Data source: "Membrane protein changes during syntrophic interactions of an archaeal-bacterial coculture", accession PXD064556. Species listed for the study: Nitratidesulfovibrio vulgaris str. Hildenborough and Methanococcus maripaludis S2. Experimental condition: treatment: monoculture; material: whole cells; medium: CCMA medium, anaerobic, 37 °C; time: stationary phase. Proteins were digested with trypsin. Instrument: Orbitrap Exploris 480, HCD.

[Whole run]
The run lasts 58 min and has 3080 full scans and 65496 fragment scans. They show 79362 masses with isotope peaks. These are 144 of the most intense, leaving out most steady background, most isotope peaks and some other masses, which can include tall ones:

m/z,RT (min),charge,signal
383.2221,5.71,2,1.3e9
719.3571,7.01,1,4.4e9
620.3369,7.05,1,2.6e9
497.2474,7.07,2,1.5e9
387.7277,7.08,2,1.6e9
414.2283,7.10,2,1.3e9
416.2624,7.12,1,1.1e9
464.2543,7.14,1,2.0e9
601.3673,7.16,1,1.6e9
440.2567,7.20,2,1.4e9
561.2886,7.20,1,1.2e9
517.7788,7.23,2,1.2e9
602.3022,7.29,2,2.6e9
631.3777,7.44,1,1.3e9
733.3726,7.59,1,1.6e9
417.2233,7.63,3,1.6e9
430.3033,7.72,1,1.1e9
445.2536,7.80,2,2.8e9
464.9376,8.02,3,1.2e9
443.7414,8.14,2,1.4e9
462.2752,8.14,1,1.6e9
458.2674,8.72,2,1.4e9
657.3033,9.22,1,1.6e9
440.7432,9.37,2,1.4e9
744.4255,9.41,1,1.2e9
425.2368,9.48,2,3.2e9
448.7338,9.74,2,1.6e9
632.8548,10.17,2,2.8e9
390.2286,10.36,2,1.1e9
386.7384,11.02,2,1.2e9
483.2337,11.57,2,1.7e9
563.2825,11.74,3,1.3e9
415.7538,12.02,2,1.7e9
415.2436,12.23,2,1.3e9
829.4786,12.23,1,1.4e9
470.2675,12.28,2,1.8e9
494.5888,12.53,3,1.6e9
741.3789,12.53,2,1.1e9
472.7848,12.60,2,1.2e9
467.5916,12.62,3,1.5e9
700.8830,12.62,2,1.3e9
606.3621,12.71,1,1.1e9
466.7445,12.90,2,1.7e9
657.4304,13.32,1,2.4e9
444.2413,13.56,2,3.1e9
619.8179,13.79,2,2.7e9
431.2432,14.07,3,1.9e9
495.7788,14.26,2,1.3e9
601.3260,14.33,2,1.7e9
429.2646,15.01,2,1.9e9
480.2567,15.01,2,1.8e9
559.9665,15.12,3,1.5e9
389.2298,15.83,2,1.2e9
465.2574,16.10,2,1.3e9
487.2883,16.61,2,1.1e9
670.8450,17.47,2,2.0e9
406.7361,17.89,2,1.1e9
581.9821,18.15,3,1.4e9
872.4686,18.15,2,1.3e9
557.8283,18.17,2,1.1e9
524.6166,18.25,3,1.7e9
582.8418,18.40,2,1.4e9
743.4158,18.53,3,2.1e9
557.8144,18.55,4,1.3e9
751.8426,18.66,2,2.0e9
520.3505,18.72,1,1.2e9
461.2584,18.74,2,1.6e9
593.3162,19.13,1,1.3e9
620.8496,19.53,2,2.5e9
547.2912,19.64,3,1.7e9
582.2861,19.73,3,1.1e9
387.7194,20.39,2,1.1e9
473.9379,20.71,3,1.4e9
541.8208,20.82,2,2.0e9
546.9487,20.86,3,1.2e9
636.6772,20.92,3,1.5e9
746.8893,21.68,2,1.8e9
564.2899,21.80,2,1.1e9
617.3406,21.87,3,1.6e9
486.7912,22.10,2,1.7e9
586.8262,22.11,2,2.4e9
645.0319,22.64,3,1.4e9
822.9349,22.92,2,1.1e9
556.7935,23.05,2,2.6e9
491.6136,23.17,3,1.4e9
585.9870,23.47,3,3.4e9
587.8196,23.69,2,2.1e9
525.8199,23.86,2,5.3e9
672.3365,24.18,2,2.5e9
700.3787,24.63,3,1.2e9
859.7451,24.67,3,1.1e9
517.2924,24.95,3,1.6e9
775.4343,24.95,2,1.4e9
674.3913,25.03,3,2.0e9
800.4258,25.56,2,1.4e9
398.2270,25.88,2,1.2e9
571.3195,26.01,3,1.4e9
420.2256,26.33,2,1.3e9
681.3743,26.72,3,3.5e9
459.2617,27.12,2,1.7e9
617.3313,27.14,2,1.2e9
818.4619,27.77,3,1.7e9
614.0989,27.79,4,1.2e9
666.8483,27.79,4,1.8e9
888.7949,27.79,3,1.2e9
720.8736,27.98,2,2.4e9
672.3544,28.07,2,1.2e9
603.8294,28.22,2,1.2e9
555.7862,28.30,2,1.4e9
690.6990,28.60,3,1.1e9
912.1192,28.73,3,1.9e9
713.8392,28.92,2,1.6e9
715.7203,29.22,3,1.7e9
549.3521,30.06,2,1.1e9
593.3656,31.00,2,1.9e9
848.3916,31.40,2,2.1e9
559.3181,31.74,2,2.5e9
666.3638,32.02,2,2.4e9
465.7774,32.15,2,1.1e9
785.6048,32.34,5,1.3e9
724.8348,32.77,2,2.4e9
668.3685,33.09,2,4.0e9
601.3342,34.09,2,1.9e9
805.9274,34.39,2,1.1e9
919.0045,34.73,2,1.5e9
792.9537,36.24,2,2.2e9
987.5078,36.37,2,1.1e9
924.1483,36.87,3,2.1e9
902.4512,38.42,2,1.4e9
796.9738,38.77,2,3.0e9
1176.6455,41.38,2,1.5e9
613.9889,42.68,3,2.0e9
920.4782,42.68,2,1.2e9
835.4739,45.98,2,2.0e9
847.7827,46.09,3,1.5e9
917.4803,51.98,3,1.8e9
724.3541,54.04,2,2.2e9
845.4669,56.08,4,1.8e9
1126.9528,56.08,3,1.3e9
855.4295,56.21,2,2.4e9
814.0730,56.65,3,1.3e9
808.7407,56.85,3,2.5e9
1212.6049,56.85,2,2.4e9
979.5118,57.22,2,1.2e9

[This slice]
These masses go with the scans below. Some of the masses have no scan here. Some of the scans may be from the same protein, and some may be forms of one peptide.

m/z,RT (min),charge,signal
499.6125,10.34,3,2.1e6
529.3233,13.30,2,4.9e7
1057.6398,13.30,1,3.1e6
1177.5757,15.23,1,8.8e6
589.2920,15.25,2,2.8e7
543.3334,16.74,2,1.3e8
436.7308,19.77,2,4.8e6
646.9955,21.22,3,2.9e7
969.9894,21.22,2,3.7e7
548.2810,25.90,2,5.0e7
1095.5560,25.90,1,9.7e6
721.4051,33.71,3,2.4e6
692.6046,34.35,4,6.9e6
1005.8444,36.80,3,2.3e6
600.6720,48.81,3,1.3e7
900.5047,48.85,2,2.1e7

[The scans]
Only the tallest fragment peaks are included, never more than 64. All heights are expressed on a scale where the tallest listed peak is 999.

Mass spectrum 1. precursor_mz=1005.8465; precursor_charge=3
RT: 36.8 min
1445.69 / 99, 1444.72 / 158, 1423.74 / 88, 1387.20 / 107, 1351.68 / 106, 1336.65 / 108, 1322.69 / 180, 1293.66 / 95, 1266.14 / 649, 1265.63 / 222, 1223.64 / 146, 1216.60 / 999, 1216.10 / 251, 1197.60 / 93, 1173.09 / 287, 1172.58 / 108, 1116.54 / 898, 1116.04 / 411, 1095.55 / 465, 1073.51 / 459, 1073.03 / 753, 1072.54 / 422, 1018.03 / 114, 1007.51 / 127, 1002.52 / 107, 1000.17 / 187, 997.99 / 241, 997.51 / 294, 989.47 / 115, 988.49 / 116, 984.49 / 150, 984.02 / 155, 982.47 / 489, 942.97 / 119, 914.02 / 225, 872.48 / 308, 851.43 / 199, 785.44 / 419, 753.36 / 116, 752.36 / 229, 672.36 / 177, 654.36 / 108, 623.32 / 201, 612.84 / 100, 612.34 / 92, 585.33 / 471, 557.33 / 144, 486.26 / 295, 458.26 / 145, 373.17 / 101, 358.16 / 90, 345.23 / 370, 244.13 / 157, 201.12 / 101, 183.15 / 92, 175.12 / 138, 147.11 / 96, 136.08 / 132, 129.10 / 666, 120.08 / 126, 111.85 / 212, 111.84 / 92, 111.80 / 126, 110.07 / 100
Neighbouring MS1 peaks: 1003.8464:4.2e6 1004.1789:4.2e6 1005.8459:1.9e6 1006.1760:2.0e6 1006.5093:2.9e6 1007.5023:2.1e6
Leading candidate: KDEIVSISPYSSASEAQKIMVEYDIGR
Estimated confidence: 99%
From: CBS domain Related protein (MMP0420, Q6M051)
Peak identities: 136.08 (immonium Y), 175.12 (y1), 201.12 (int. SI), 244.13 (b2), 345.23 (y3), 358.16 (int. DEI), 373.17 (b3), 458.26 (a4), 486.26 (b4), 557.33 (a5), 585.33 (b5), 612.34 (y10^2), 612.84 (y10^2+i), 623.32 (y5), 654.36 (b6-H2O), 672.36 (b6), 752.36 (y6), 785.44 (b7), 851.43 (y7), 872.48 (b8), 982.47 (y8), 1000.17 (precursor-NH3^3), 1072.54 (y19^2), 1095.55 (y9), 1116.04 (y20^2), 1116.54 (y20^2+i), 1172.58 (y21^2), 1173.09 (y21^2+i), 1216.10 (y22^2), 1223.64 (y10), 1265.63 (y23^2), 1351.68 (y11)

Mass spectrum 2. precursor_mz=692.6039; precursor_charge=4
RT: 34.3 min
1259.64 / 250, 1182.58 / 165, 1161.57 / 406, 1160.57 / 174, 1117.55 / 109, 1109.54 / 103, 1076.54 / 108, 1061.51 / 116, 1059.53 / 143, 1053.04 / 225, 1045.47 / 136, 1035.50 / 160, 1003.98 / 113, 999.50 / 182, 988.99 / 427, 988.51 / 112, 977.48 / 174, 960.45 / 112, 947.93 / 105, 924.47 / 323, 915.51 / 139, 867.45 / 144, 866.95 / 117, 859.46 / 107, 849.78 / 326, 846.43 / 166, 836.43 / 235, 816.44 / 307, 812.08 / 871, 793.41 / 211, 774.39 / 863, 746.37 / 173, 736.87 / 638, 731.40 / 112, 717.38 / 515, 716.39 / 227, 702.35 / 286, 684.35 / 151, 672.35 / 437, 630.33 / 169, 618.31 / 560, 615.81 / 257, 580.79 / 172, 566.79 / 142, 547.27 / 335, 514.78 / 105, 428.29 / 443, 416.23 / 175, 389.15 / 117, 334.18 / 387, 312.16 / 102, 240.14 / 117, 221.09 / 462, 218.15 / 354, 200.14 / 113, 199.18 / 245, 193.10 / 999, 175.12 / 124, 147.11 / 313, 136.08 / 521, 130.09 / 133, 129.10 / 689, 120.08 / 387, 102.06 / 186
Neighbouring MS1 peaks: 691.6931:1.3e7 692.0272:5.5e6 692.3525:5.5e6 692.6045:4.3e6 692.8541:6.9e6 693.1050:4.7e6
Leading candidate: GYIISEKEDFIEISDREWEPIAK
Estimated confidence: 99%
From: CBS domain Related protein (MMP0420, Q6M051)
Peak identities: 102.06 (immonium E), 120.08 (immonium F), 129.10 (y1-H2O), 130.09 (y1-NH3), 136.08 (immonium Y), 147.11 (y1), 193.10 (a2), 200.14 (y2-H2O), 218.15 (y2), 221.09 (b2), 334.18 (b3), 428.29 (y4), 514.78 (y8^2), 615.81 (y10^2), 672.35 (y11^2), 702.35 (y17^3), 736.87 (y12^2), 774.39 (y19^3), 793.41 (y13^2), 812.08 (y20^3), 849.78 (y21^3), 866.95 (y14^2), 867.45 (y14^2+i), 924.47 (y15^2), 988.99 (y16^2), 1003.98 (b17-H2O^2), 1035.50 (b9), 1053.04 (y17^2), 1117.55 (y18^2), 1161.57 (b19-H2O^2), 1182.58 (b10)

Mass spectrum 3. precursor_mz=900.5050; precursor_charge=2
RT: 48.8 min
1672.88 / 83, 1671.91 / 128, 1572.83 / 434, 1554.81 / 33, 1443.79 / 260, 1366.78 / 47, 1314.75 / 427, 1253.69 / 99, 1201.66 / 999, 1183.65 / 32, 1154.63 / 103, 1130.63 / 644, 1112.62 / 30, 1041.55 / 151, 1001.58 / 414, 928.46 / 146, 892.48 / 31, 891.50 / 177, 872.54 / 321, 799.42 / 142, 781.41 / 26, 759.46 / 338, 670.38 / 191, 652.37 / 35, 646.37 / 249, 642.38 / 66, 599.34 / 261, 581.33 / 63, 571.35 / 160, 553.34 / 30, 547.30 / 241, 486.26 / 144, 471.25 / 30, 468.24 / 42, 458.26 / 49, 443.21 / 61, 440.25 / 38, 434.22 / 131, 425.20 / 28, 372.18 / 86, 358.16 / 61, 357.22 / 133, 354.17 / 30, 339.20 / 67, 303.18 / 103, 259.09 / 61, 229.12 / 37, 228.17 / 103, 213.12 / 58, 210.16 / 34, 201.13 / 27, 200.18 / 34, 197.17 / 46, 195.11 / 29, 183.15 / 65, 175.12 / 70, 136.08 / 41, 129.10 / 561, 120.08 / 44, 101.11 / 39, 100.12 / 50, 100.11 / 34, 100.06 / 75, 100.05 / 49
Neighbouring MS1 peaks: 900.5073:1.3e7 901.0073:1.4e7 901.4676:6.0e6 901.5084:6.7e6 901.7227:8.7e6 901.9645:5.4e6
Leading candidate: KVEELAEEIIVLMGAR
Estimated confidence: 99%
From: CBS domain Related protein (MMP0420, Q6M051)
Peak identities: 101.11 (a1), 175.12 (y1), 200.18 (a2), 201.13 (int. VE-CO), 210.16 (b2-H2O), 228.17 (b2), 229.12 (int. VE), 259.09 (int. EE), 303.18 (y3), 339.20 (b3-H2O), 354.17 (int. EEL-H2O), 357.22 (b3), 358.16 (int. VEE), 372.18 (int. EEL), 434.22 (y4), 443.21 (int. EELA), 458.26 (a4), 468.24 (b4-H2O), 471.25 (int. VEEL), 486.26 (b4), 547.30 (y5), 571.35 (a5), 581.33 (b5-H2O), 599.34 (b5), 642.38 (a6), 646.37 (y6), 652.37 (b6-H2O), 670.38 (b6), 759.46 (y7), 781.41 (b7-H2O), 799.42 (b7), 872.54 (y8), 891.50 (precursor-H2O^2), 928.46 (b8), 1001.58 (y9), 1041.55 (b9), 1112.62 (y10-H2O), 1130.63 (y10), 1154.63 (b10), 1183.65 (y11-H2O), 1201.66 (y11), 1253.69 (b11), 1314.75 (y12), 1366.78 (b12), 1443.79 (y13), 1554.81 (y14-H2O), 1572.83 (y14), 1671.91 (y15)

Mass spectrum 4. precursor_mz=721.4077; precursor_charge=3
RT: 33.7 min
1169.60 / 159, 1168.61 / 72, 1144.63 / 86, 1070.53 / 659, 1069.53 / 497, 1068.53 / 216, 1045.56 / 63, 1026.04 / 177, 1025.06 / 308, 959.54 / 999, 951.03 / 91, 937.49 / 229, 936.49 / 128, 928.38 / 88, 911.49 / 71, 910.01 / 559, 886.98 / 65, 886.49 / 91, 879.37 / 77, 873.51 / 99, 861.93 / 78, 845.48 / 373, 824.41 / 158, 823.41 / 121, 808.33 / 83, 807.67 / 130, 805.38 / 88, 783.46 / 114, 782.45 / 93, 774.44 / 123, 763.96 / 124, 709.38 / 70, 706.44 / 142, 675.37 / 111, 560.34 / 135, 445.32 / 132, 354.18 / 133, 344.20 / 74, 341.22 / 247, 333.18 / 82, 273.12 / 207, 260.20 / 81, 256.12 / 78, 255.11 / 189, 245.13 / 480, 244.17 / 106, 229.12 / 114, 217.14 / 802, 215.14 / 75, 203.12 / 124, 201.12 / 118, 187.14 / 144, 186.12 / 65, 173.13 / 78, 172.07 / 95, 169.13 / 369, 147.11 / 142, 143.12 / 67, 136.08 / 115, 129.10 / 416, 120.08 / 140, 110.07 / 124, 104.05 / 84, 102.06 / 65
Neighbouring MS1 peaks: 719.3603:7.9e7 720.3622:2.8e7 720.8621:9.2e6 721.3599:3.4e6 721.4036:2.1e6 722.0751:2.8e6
Leading candidate: IMVEYDIGRVLVVDDGKLK
Estimated confidence: 99%
From: CBS domain Related protein (MMP0420, Q6M051)
Peak identities: 102.06 (immonium E), 104.05 (immonium M), 129.10 (y1-H2O), 136.08 (immonium Y), 147.11 (y1), 186.12 (int. GK), 201.12 (int. VE-CO), 217.14 (a2), 229.12 (int. VE), 245.13 (b2), 260.20 (y2), 344.20 (b3), 445.32 (y4), 560.34 (y5), 675.37 (y6), 706.44 (y13^2), 763.96 (y14^2), 774.44 (y7), 845.48 (y15^2), 873.51 (y8), 910.01 (y16^2), 951.03 (y17-NH3^2), 959.54 (y17^2), 1025.06 (y18^2)

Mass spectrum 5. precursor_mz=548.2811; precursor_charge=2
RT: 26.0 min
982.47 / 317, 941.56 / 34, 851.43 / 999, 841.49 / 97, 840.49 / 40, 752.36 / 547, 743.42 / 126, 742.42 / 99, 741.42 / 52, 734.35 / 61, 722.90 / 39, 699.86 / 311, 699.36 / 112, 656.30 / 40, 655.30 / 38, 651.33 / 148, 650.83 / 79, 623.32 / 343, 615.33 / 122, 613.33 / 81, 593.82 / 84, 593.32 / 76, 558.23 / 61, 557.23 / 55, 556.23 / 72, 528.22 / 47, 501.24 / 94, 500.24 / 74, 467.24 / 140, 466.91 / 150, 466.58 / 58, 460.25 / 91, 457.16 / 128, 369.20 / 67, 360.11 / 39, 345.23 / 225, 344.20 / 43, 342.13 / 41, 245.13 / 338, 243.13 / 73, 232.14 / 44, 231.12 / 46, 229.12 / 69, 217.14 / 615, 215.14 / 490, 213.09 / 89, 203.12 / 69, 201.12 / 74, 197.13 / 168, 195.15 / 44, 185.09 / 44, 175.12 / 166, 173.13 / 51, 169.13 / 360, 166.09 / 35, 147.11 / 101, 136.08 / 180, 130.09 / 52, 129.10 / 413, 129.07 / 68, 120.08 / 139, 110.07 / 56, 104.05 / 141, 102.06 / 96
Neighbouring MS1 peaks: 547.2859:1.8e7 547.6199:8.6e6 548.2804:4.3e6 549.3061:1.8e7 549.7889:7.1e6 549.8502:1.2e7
Against scan 1, the neutral mass is about 1919.97 Da lighter. Recurring here: scan 1's y1, y3, y5, y6, y7 and y8.
Leading candidate: IMVEYDIGR
Estimated confidence: 99%
From: CBS domain Related protein (MMP0420, Q6M051)
Peak identities: 102.06 (immonium E), 104.05 (immonium M), 136.08 (immonium Y), 175.12 (y1), 201.12 (int. VE-CO), 203.12 (int. MV-CO), 217.14 (a2), 229.12 (int. VE), 231.12 (int. MV), 232.14 (y2), 245.13 (b2), 344.20 (b3), 345.23 (y3), 460.25 (y4), 623.32 (y5), 734.35 (y6-H2O), 752.36 (y6), 851.43 (y7), 982.47 (y8)

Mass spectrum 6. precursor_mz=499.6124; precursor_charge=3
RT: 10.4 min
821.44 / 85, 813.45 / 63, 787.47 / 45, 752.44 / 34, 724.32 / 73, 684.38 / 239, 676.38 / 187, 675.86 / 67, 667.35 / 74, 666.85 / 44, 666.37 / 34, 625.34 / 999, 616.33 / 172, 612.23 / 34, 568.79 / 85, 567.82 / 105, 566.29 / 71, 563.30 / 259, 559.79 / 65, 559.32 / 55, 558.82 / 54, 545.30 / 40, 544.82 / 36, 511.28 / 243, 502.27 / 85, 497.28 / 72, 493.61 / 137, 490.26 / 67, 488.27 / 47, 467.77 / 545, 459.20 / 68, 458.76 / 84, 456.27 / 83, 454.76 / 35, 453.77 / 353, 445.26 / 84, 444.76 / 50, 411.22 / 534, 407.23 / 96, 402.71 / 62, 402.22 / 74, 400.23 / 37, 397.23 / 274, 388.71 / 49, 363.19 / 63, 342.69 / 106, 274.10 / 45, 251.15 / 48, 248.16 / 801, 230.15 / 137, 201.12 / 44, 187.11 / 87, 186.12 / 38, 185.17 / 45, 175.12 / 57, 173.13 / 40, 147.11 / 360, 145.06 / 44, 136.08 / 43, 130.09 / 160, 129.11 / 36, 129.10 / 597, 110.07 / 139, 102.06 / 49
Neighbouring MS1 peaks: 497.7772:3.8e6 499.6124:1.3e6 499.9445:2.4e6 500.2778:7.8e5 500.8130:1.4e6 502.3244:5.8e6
Leading candidate: RNGKIDHISIDTK
Estimated confidence: 99%
From: CBS domain Related protein (MMP0420, Q6M051)
Peak identities: 110.07 (immonium H), 129.10 (y1-H2O), 129.11 (a1), 130.09 (y1-NH3), 147.11 (y1), 173.13 (int. IS-CO), 186.12 (int. GK), 201.12 (int. IS), 230.15 (y2-H2O), 248.16 (y2), 251.15 (int. HI), 342.69 (b6^2), 363.19 (y3), 402.22 (b7-H2O^2), 402.71 (b7-NH3^2), 407.23 (y7^2), 411.22 (b7^2), 456.27 (b4), 458.76 (b8-H2O^2), 467.77 (b8^2), 493.61 (precursor-H2O^3), 502.27 (b9-H2O^2), 511.28 (b9^2), 558.82 (b10-H2O^2), 559.32 (b10-NH3^2), 563.30 (y5), 567.82 (b10^2), 616.33 (b11-H2O^2), 625.34 (b11^2), 666.37 (b6-H2O), 666.85 (b12-H2O^2), 667.35 (b6-NH3), 675.86 (b12^2), 676.38 (y6), 684.38 (b6), 813.45 (y7), 821.44 (b7)

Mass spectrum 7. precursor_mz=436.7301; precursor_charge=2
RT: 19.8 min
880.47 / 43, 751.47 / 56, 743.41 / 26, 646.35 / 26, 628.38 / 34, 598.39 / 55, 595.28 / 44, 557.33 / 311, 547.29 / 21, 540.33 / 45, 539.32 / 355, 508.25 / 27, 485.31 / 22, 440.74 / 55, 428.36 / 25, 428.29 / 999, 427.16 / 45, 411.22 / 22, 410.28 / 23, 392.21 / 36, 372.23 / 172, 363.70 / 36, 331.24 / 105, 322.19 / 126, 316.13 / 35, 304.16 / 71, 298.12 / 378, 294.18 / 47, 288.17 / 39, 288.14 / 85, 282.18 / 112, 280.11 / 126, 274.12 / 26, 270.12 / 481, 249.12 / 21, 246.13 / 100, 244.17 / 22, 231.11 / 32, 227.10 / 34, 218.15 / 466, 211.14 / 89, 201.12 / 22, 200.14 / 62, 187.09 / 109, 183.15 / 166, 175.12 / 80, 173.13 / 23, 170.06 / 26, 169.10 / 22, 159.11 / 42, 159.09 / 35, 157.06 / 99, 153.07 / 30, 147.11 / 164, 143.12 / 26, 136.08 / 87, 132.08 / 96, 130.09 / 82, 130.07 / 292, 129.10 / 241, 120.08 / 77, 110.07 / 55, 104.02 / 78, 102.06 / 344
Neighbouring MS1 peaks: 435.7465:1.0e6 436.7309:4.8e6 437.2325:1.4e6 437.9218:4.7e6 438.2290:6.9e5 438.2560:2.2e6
Compared with scan 2, this peptide measures about 1894.94 Da lighter. Shared peaks include scan 2's y1, y2 and y4.
Leading candidate: EWEPIAK
Estimated confidence: 99%
From: CBS domain Related protein (MMP0420, Q6M051)
Peak identities: 102.06 (a1), 129.10 (y1-H2O), 130.09 (y1-NH3), 147.11 (y1), 159.09 (immonium W), 183.15 (int. PI-CO), 200.14 (y2-H2O), 201.12 (y2-NH3), 211.14 (int. PI), 218.15 (y2), 227.10 (int. EP), 282.18 (int. PIA), 288.14 (a2), 298.12 (b2-H2O), 316.13 (b2), 331.24 (y3), 363.70 (y6-NH3^2), 410.28 (y4-H2O), 411.22 (int. EPIA), 427.16 (b3-H2O), 428.29 (y4), 539.32 (y5-H2O), 557.33 (y5), 743.41 (y6)

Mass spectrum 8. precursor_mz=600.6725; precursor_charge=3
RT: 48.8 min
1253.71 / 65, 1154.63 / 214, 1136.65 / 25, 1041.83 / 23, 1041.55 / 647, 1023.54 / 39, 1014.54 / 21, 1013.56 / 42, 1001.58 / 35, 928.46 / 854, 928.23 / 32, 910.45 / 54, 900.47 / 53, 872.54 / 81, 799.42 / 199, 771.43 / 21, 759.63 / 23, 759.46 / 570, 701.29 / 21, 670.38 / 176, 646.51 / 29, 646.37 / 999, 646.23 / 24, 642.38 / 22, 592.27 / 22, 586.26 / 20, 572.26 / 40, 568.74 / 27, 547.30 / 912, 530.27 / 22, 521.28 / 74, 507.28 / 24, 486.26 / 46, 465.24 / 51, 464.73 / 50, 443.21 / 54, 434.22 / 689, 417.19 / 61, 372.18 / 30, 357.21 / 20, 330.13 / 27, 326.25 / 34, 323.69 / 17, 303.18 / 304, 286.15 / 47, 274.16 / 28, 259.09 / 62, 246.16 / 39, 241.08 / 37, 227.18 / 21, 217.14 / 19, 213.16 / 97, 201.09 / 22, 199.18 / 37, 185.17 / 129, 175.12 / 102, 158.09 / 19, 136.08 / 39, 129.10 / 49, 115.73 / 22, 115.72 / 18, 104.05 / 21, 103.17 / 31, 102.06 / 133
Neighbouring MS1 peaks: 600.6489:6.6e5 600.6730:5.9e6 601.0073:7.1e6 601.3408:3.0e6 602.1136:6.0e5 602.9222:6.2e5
The same neutral mass as scan 3, at another charge and at about the same time. The peaks in common include that scan's y1, y3, y4, y5, y6, y7, y8 and y9.
Leading candidate: KVEELAEEIIVLMGAR
Estimated confidence: 99%
From: CBS domain Related protein (MMP0420, Q6M051)
Peak identities: 102.06 (immonium E), 104.05 (immonium M), 158.09 (y1-NH3), 175.12 (y1), 185.17 (int. IV-CO), 199.18 (int. II-CO), 201.09 (int. AE), 213.16 (int. IV), 227.18 (int. II), 241.08 (int. EE-H2O), 246.16 (y2), 259.09 (int. EE), 274.16 (y5^2), 286.15 (y3-NH3), 303.18 (y3), 323.69 (y6^2), 326.25 (int. IIV), 330.13 (int. AEE), 357.21 (b3), 372.18 (int. EEL), 417.19 (y4-NH3), 434.22 (y4), 443.21 (int. EELA), 464.73 (b8^2), 465.24 (b8^2+i), 486.26 (b4), 521.28 (b9^2), 530.27 (y5-NH3), 547.30 (y5), 642.38 (a6), 646.37 (y6), 670.38 (b6), 759.46 (y7), 771.43 (a7), 799.42 (b7), 872.54 (y8), 900.47 (a8), 910.45 (b8-H2O), 928.46 (b8), 1001.58 (y9), 1023.54 (b9-H2O), 1041.55 (b9), 1154.63 (b10), 1253.71 (b11)

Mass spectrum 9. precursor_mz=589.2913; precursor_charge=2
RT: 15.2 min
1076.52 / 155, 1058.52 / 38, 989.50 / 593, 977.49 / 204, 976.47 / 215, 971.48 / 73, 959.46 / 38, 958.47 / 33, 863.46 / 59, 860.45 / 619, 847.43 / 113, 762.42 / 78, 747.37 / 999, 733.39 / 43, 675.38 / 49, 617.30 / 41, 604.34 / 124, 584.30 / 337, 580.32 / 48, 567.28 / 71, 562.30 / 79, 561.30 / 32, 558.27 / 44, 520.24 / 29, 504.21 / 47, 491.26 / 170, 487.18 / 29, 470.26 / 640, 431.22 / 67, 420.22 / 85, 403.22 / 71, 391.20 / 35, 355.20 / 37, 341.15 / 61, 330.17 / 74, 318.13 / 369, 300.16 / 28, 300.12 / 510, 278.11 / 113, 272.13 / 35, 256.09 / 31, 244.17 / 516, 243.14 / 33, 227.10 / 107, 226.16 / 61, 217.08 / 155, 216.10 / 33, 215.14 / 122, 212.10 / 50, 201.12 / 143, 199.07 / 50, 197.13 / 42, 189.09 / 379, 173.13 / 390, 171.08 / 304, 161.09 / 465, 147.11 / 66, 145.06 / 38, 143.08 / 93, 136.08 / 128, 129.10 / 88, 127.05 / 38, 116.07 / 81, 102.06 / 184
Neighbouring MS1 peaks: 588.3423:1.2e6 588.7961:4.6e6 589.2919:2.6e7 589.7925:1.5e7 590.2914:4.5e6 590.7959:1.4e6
Leading candidate: TSEIYNPEPK
Estimated confidence: 99%
From: CBS domain Related protein (MMP0420, Q6M051)
Peak identities: 102.06 (immonium E), 129.10 (y1-H2O), 136.08 (immonium Y), 147.11 (y1), 161.09 (a2), 171.08 (b2-H2O), 189.09 (b2), 199.07 (int. SE-H2O), 212.10 (int. NP), 215.14 (int. EI-CO), 217.08 (int. SE), 226.16 (y2-H2O), 227.10 (int. PE), 243.14 (int. EI), 244.17 (y2), 278.11 (int. YN), 300.12 (b3-H2O), 318.13 (b3), 330.17 (int. SEI), 341.15 (int. NPE), 355.20 (y3-H2O), 391.20 (int. IYN), 403.22 (a4), 431.22 (b4), 470.26 (y4), 520.24 (int. EIYN), 567.28 (y5-NH3), 584.30 (y5), 747.37 (y6), 860.45 (y7), 971.48 (y8-H2O), 989.50 (y8), 1058.52 (y9-H2O), 1076.52 (y9)

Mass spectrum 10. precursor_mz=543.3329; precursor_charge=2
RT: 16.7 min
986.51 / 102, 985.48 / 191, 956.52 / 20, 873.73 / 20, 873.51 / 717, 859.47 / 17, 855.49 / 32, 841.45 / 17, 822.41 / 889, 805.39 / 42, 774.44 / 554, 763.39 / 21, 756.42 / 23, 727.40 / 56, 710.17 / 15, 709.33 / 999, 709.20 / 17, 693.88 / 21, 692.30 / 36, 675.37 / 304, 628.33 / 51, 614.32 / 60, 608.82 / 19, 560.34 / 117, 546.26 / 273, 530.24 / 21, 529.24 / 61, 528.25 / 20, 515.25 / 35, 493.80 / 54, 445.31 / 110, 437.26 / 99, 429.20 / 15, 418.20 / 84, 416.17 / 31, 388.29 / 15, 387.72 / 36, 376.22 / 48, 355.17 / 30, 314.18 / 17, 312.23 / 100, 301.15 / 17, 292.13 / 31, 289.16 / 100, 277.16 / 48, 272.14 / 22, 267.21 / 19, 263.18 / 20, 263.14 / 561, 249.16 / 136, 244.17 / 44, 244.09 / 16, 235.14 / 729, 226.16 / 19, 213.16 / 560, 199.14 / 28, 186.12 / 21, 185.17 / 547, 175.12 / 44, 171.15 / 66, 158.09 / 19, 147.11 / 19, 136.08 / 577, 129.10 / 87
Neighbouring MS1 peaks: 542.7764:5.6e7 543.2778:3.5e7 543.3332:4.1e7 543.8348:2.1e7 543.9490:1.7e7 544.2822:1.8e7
Relative to scan 4, this peptide measures about 1076.55 Da lighter. The peaks in common include that scan's y1, y4, y5, y6, y7 and y8.
Leading candidate: VLVVDDGKLK
Estimated confidence: 99%
From: CBS domain Related protein (MMP0420, Q6M051)
Peak identities: 129.10 (y1-H2O), 147.11 (y1), 185.17 (a2), 213.16 (b2), 301.15 (int. DGK), 312.23 (b3), 387.72 (y7^2), 429.20 (int. VVDD), 437.26 (y8^2), 445.31 (y4), 493.80 (y9^2), 560.34 (y5), 675.37 (y6), 756.42 (y7-H2O), 774.44 (y7), 855.49 (y8-H2O), 873.51 (y8)
Likely also present: VYIYQENR, 2+, precursor 542.78. Ions: 175.12 (y1), 263.14 (b2), 289.16 (y2), 376.22 (b3), 418.20 (y3), 546.26 (y4), 709.33 (y5), 822.41 (y6), 985.48 (y7)

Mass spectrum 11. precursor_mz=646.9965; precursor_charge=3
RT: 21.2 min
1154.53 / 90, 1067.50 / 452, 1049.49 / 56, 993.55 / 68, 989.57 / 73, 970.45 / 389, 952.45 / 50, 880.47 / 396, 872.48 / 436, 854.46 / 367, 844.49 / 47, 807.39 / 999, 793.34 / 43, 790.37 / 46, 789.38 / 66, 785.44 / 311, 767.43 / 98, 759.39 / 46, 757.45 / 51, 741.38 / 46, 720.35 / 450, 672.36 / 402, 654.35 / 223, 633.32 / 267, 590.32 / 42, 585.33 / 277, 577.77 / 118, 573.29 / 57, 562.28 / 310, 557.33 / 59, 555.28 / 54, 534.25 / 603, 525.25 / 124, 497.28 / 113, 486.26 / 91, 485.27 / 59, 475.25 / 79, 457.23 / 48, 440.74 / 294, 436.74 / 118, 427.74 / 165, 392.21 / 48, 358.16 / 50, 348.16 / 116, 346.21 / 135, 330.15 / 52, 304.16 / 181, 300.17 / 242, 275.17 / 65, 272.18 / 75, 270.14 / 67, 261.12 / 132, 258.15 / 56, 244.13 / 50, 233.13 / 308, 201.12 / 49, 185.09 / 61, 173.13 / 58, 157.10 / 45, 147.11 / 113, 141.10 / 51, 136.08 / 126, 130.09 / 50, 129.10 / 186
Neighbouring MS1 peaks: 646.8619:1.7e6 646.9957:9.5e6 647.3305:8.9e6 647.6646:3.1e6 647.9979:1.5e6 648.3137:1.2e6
Compared with scan 1, the neutral mass is about 1076.55 Da lighter. The peaks in common include that scan's b2, b4, b5, b6, b7 and b8. Shifted by that mass, divided by the ion's charge: that scan's y19^2 to 534.25 (y10^2 here), y20^2 to 577.77 (y11^2 here).
Leading candidate: KDEIVSISPYSSASEAQK
Estimated confidence: 99%
From: CBS domain Related protein (MMP0420, Q6M051)
Peak identities: 129.10 (y1-H2O), 130.09 (y1-NH3), 136.08 (immonium Y), 147.11 (y1), 157.10 (int. SP-CO), 173.13 (int. SI-CO), 185.09 (int. SP), 201.12 (int. SI), 233.13 (int. PY-CO), 244.13 (b2), 258.15 (y2-NH3), 261.12 (int. PY), 275.17 (y2), 330.15 (int. SPY-H2O), 346.21 (y3), 348.16 (int. SPY), 358.16 (int. DEI), 427.74 (b8-H2O^2), 436.74 (b8^2), 457.23 (int. DEIV), 475.25 (y4), 485.27 (b9^2), 486.26 (b4), 525.25 (y10-H2O^2), 534.25 (y10^2), 557.33 (a5), 562.28 (y5), 577.77 (y11^2), 585.33 (b5), 633.32 (y6), 654.35 (b6-H2O), 672.36 (b6), 720.35 (y7), 757.45 (a7), 767.43 (b7-H2O), 785.44 (b7), 789.38 (y8-H2O), 807.39 (y8), 844.49 (a8), 854.46 (b8-H2O), 872.48 (b8), 952.45 (y9-H2O), 970.45 (y9), 1049.49 (y10-H2O), 1067.50 (y10), 1154.53 (y11)

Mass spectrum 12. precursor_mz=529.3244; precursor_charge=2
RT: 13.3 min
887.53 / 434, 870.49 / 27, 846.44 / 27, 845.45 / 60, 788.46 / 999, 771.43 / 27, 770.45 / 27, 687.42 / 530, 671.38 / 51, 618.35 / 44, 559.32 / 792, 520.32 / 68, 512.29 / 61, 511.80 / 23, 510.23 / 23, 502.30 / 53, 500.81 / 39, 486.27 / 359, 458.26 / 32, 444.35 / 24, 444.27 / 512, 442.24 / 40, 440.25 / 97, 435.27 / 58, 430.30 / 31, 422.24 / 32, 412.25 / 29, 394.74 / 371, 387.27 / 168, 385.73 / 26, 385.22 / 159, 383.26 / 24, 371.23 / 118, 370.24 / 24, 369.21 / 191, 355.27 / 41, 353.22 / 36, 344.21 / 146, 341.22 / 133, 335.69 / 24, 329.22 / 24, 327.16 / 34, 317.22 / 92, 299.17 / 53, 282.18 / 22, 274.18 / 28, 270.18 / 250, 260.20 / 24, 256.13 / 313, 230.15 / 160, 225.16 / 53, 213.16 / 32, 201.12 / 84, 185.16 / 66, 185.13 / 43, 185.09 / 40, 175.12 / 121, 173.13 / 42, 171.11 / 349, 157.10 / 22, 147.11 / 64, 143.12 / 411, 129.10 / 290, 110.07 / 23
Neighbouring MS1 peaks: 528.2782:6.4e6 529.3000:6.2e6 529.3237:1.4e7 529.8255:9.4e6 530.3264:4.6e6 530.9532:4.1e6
Leading candidate: GIVTKGDIVR
Estimated confidence: 99%
From: CBS domain Related protein (MMP0420, Q6M051)
Peak identities: 143.12 (a2), 171.11 (b2), 173.13 (int. VT-CO), 175.12 (y1), 185.16 (int. IV-CO), 201.12 (int. VT), 213.16 (int. IV), 230.15 (int. TK), 270.18 (b3), 329.22 (int. VTK), 335.69 (y6-NH3^2), 344.21 (y6^2), 353.22 (b4-H2O), 370.24 (y3-NH3), 371.23 (b4), 385.73 (y7-H2O^2), 387.27 (y3), 394.74 (y7^2), 435.27 (y8-H2O^2), 444.27 (y8^2), 502.30 (y4), 520.32 (precursor-H2O^2), 559.32 (y5), 671.38 (b7), 687.42 (y6), 771.43 (y7-NH3), 788.46 (y7), 887.53 (y8)

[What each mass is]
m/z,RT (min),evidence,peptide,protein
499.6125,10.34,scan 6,RNGKIDHISIDTK,CBS domain Related protein (Q6M051)
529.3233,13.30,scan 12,GIVTKGDIVR,CBS domain Related protein (Q6M051)
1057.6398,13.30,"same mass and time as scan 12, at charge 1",GIVTKGDIVR,CBS domain Related protein (Q6M051)
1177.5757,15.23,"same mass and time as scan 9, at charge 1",TSEIYNPEPK,CBS domain Related protein (Q6M051)
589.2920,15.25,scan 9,TSEIYNPEPK,CBS domain Related protein (Q6M051)
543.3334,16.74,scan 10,VLVVDDGKLK,CBS domain Related protein (Q6M051)
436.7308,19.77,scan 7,EWEPIAK,CBS domain Related protein (Q6M051)
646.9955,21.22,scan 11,KDEIVSISPYSSASEAQK,CBS domain Related protein (Q6M051)
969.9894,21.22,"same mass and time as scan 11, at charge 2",KDEIVSISPYSSASEAQK,CBS domain Related protein (Q6M051)
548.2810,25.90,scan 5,IMVEYDIGR,CBS domain Related protein (Q6M051)
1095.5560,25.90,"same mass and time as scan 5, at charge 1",IMVEYDIGR,CBS domain Related protein (Q6M051)
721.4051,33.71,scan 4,IMVEYDIGRVLVVDDGKLK,CBS domain Related protein (Q6M051)
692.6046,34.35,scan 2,GYIISEKEDFIEISDREWEPIAK,CBS domain Related protein (Q6M051)
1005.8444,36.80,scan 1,KDEIVSISPYSSASEAQKIMVEYDIGR,CBS domain Related protein (Q6M051)
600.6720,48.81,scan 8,KVEELAEEIIVLMGAR,CBS domain Related protein (Q6M051)
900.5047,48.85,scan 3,KVEELAEEIIVLMGAR,CBS domain Related protein (Q6M051)

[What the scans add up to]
- Scans 1, 2, 3, 4, 5, 6, 7, 8, 9, 10, 11 and 12: 11 peptides of CBS domain Related protein (MMP0420, Q6M051). These scans cover residues 126-182, 201-239 and 243-255 of its 321 residues.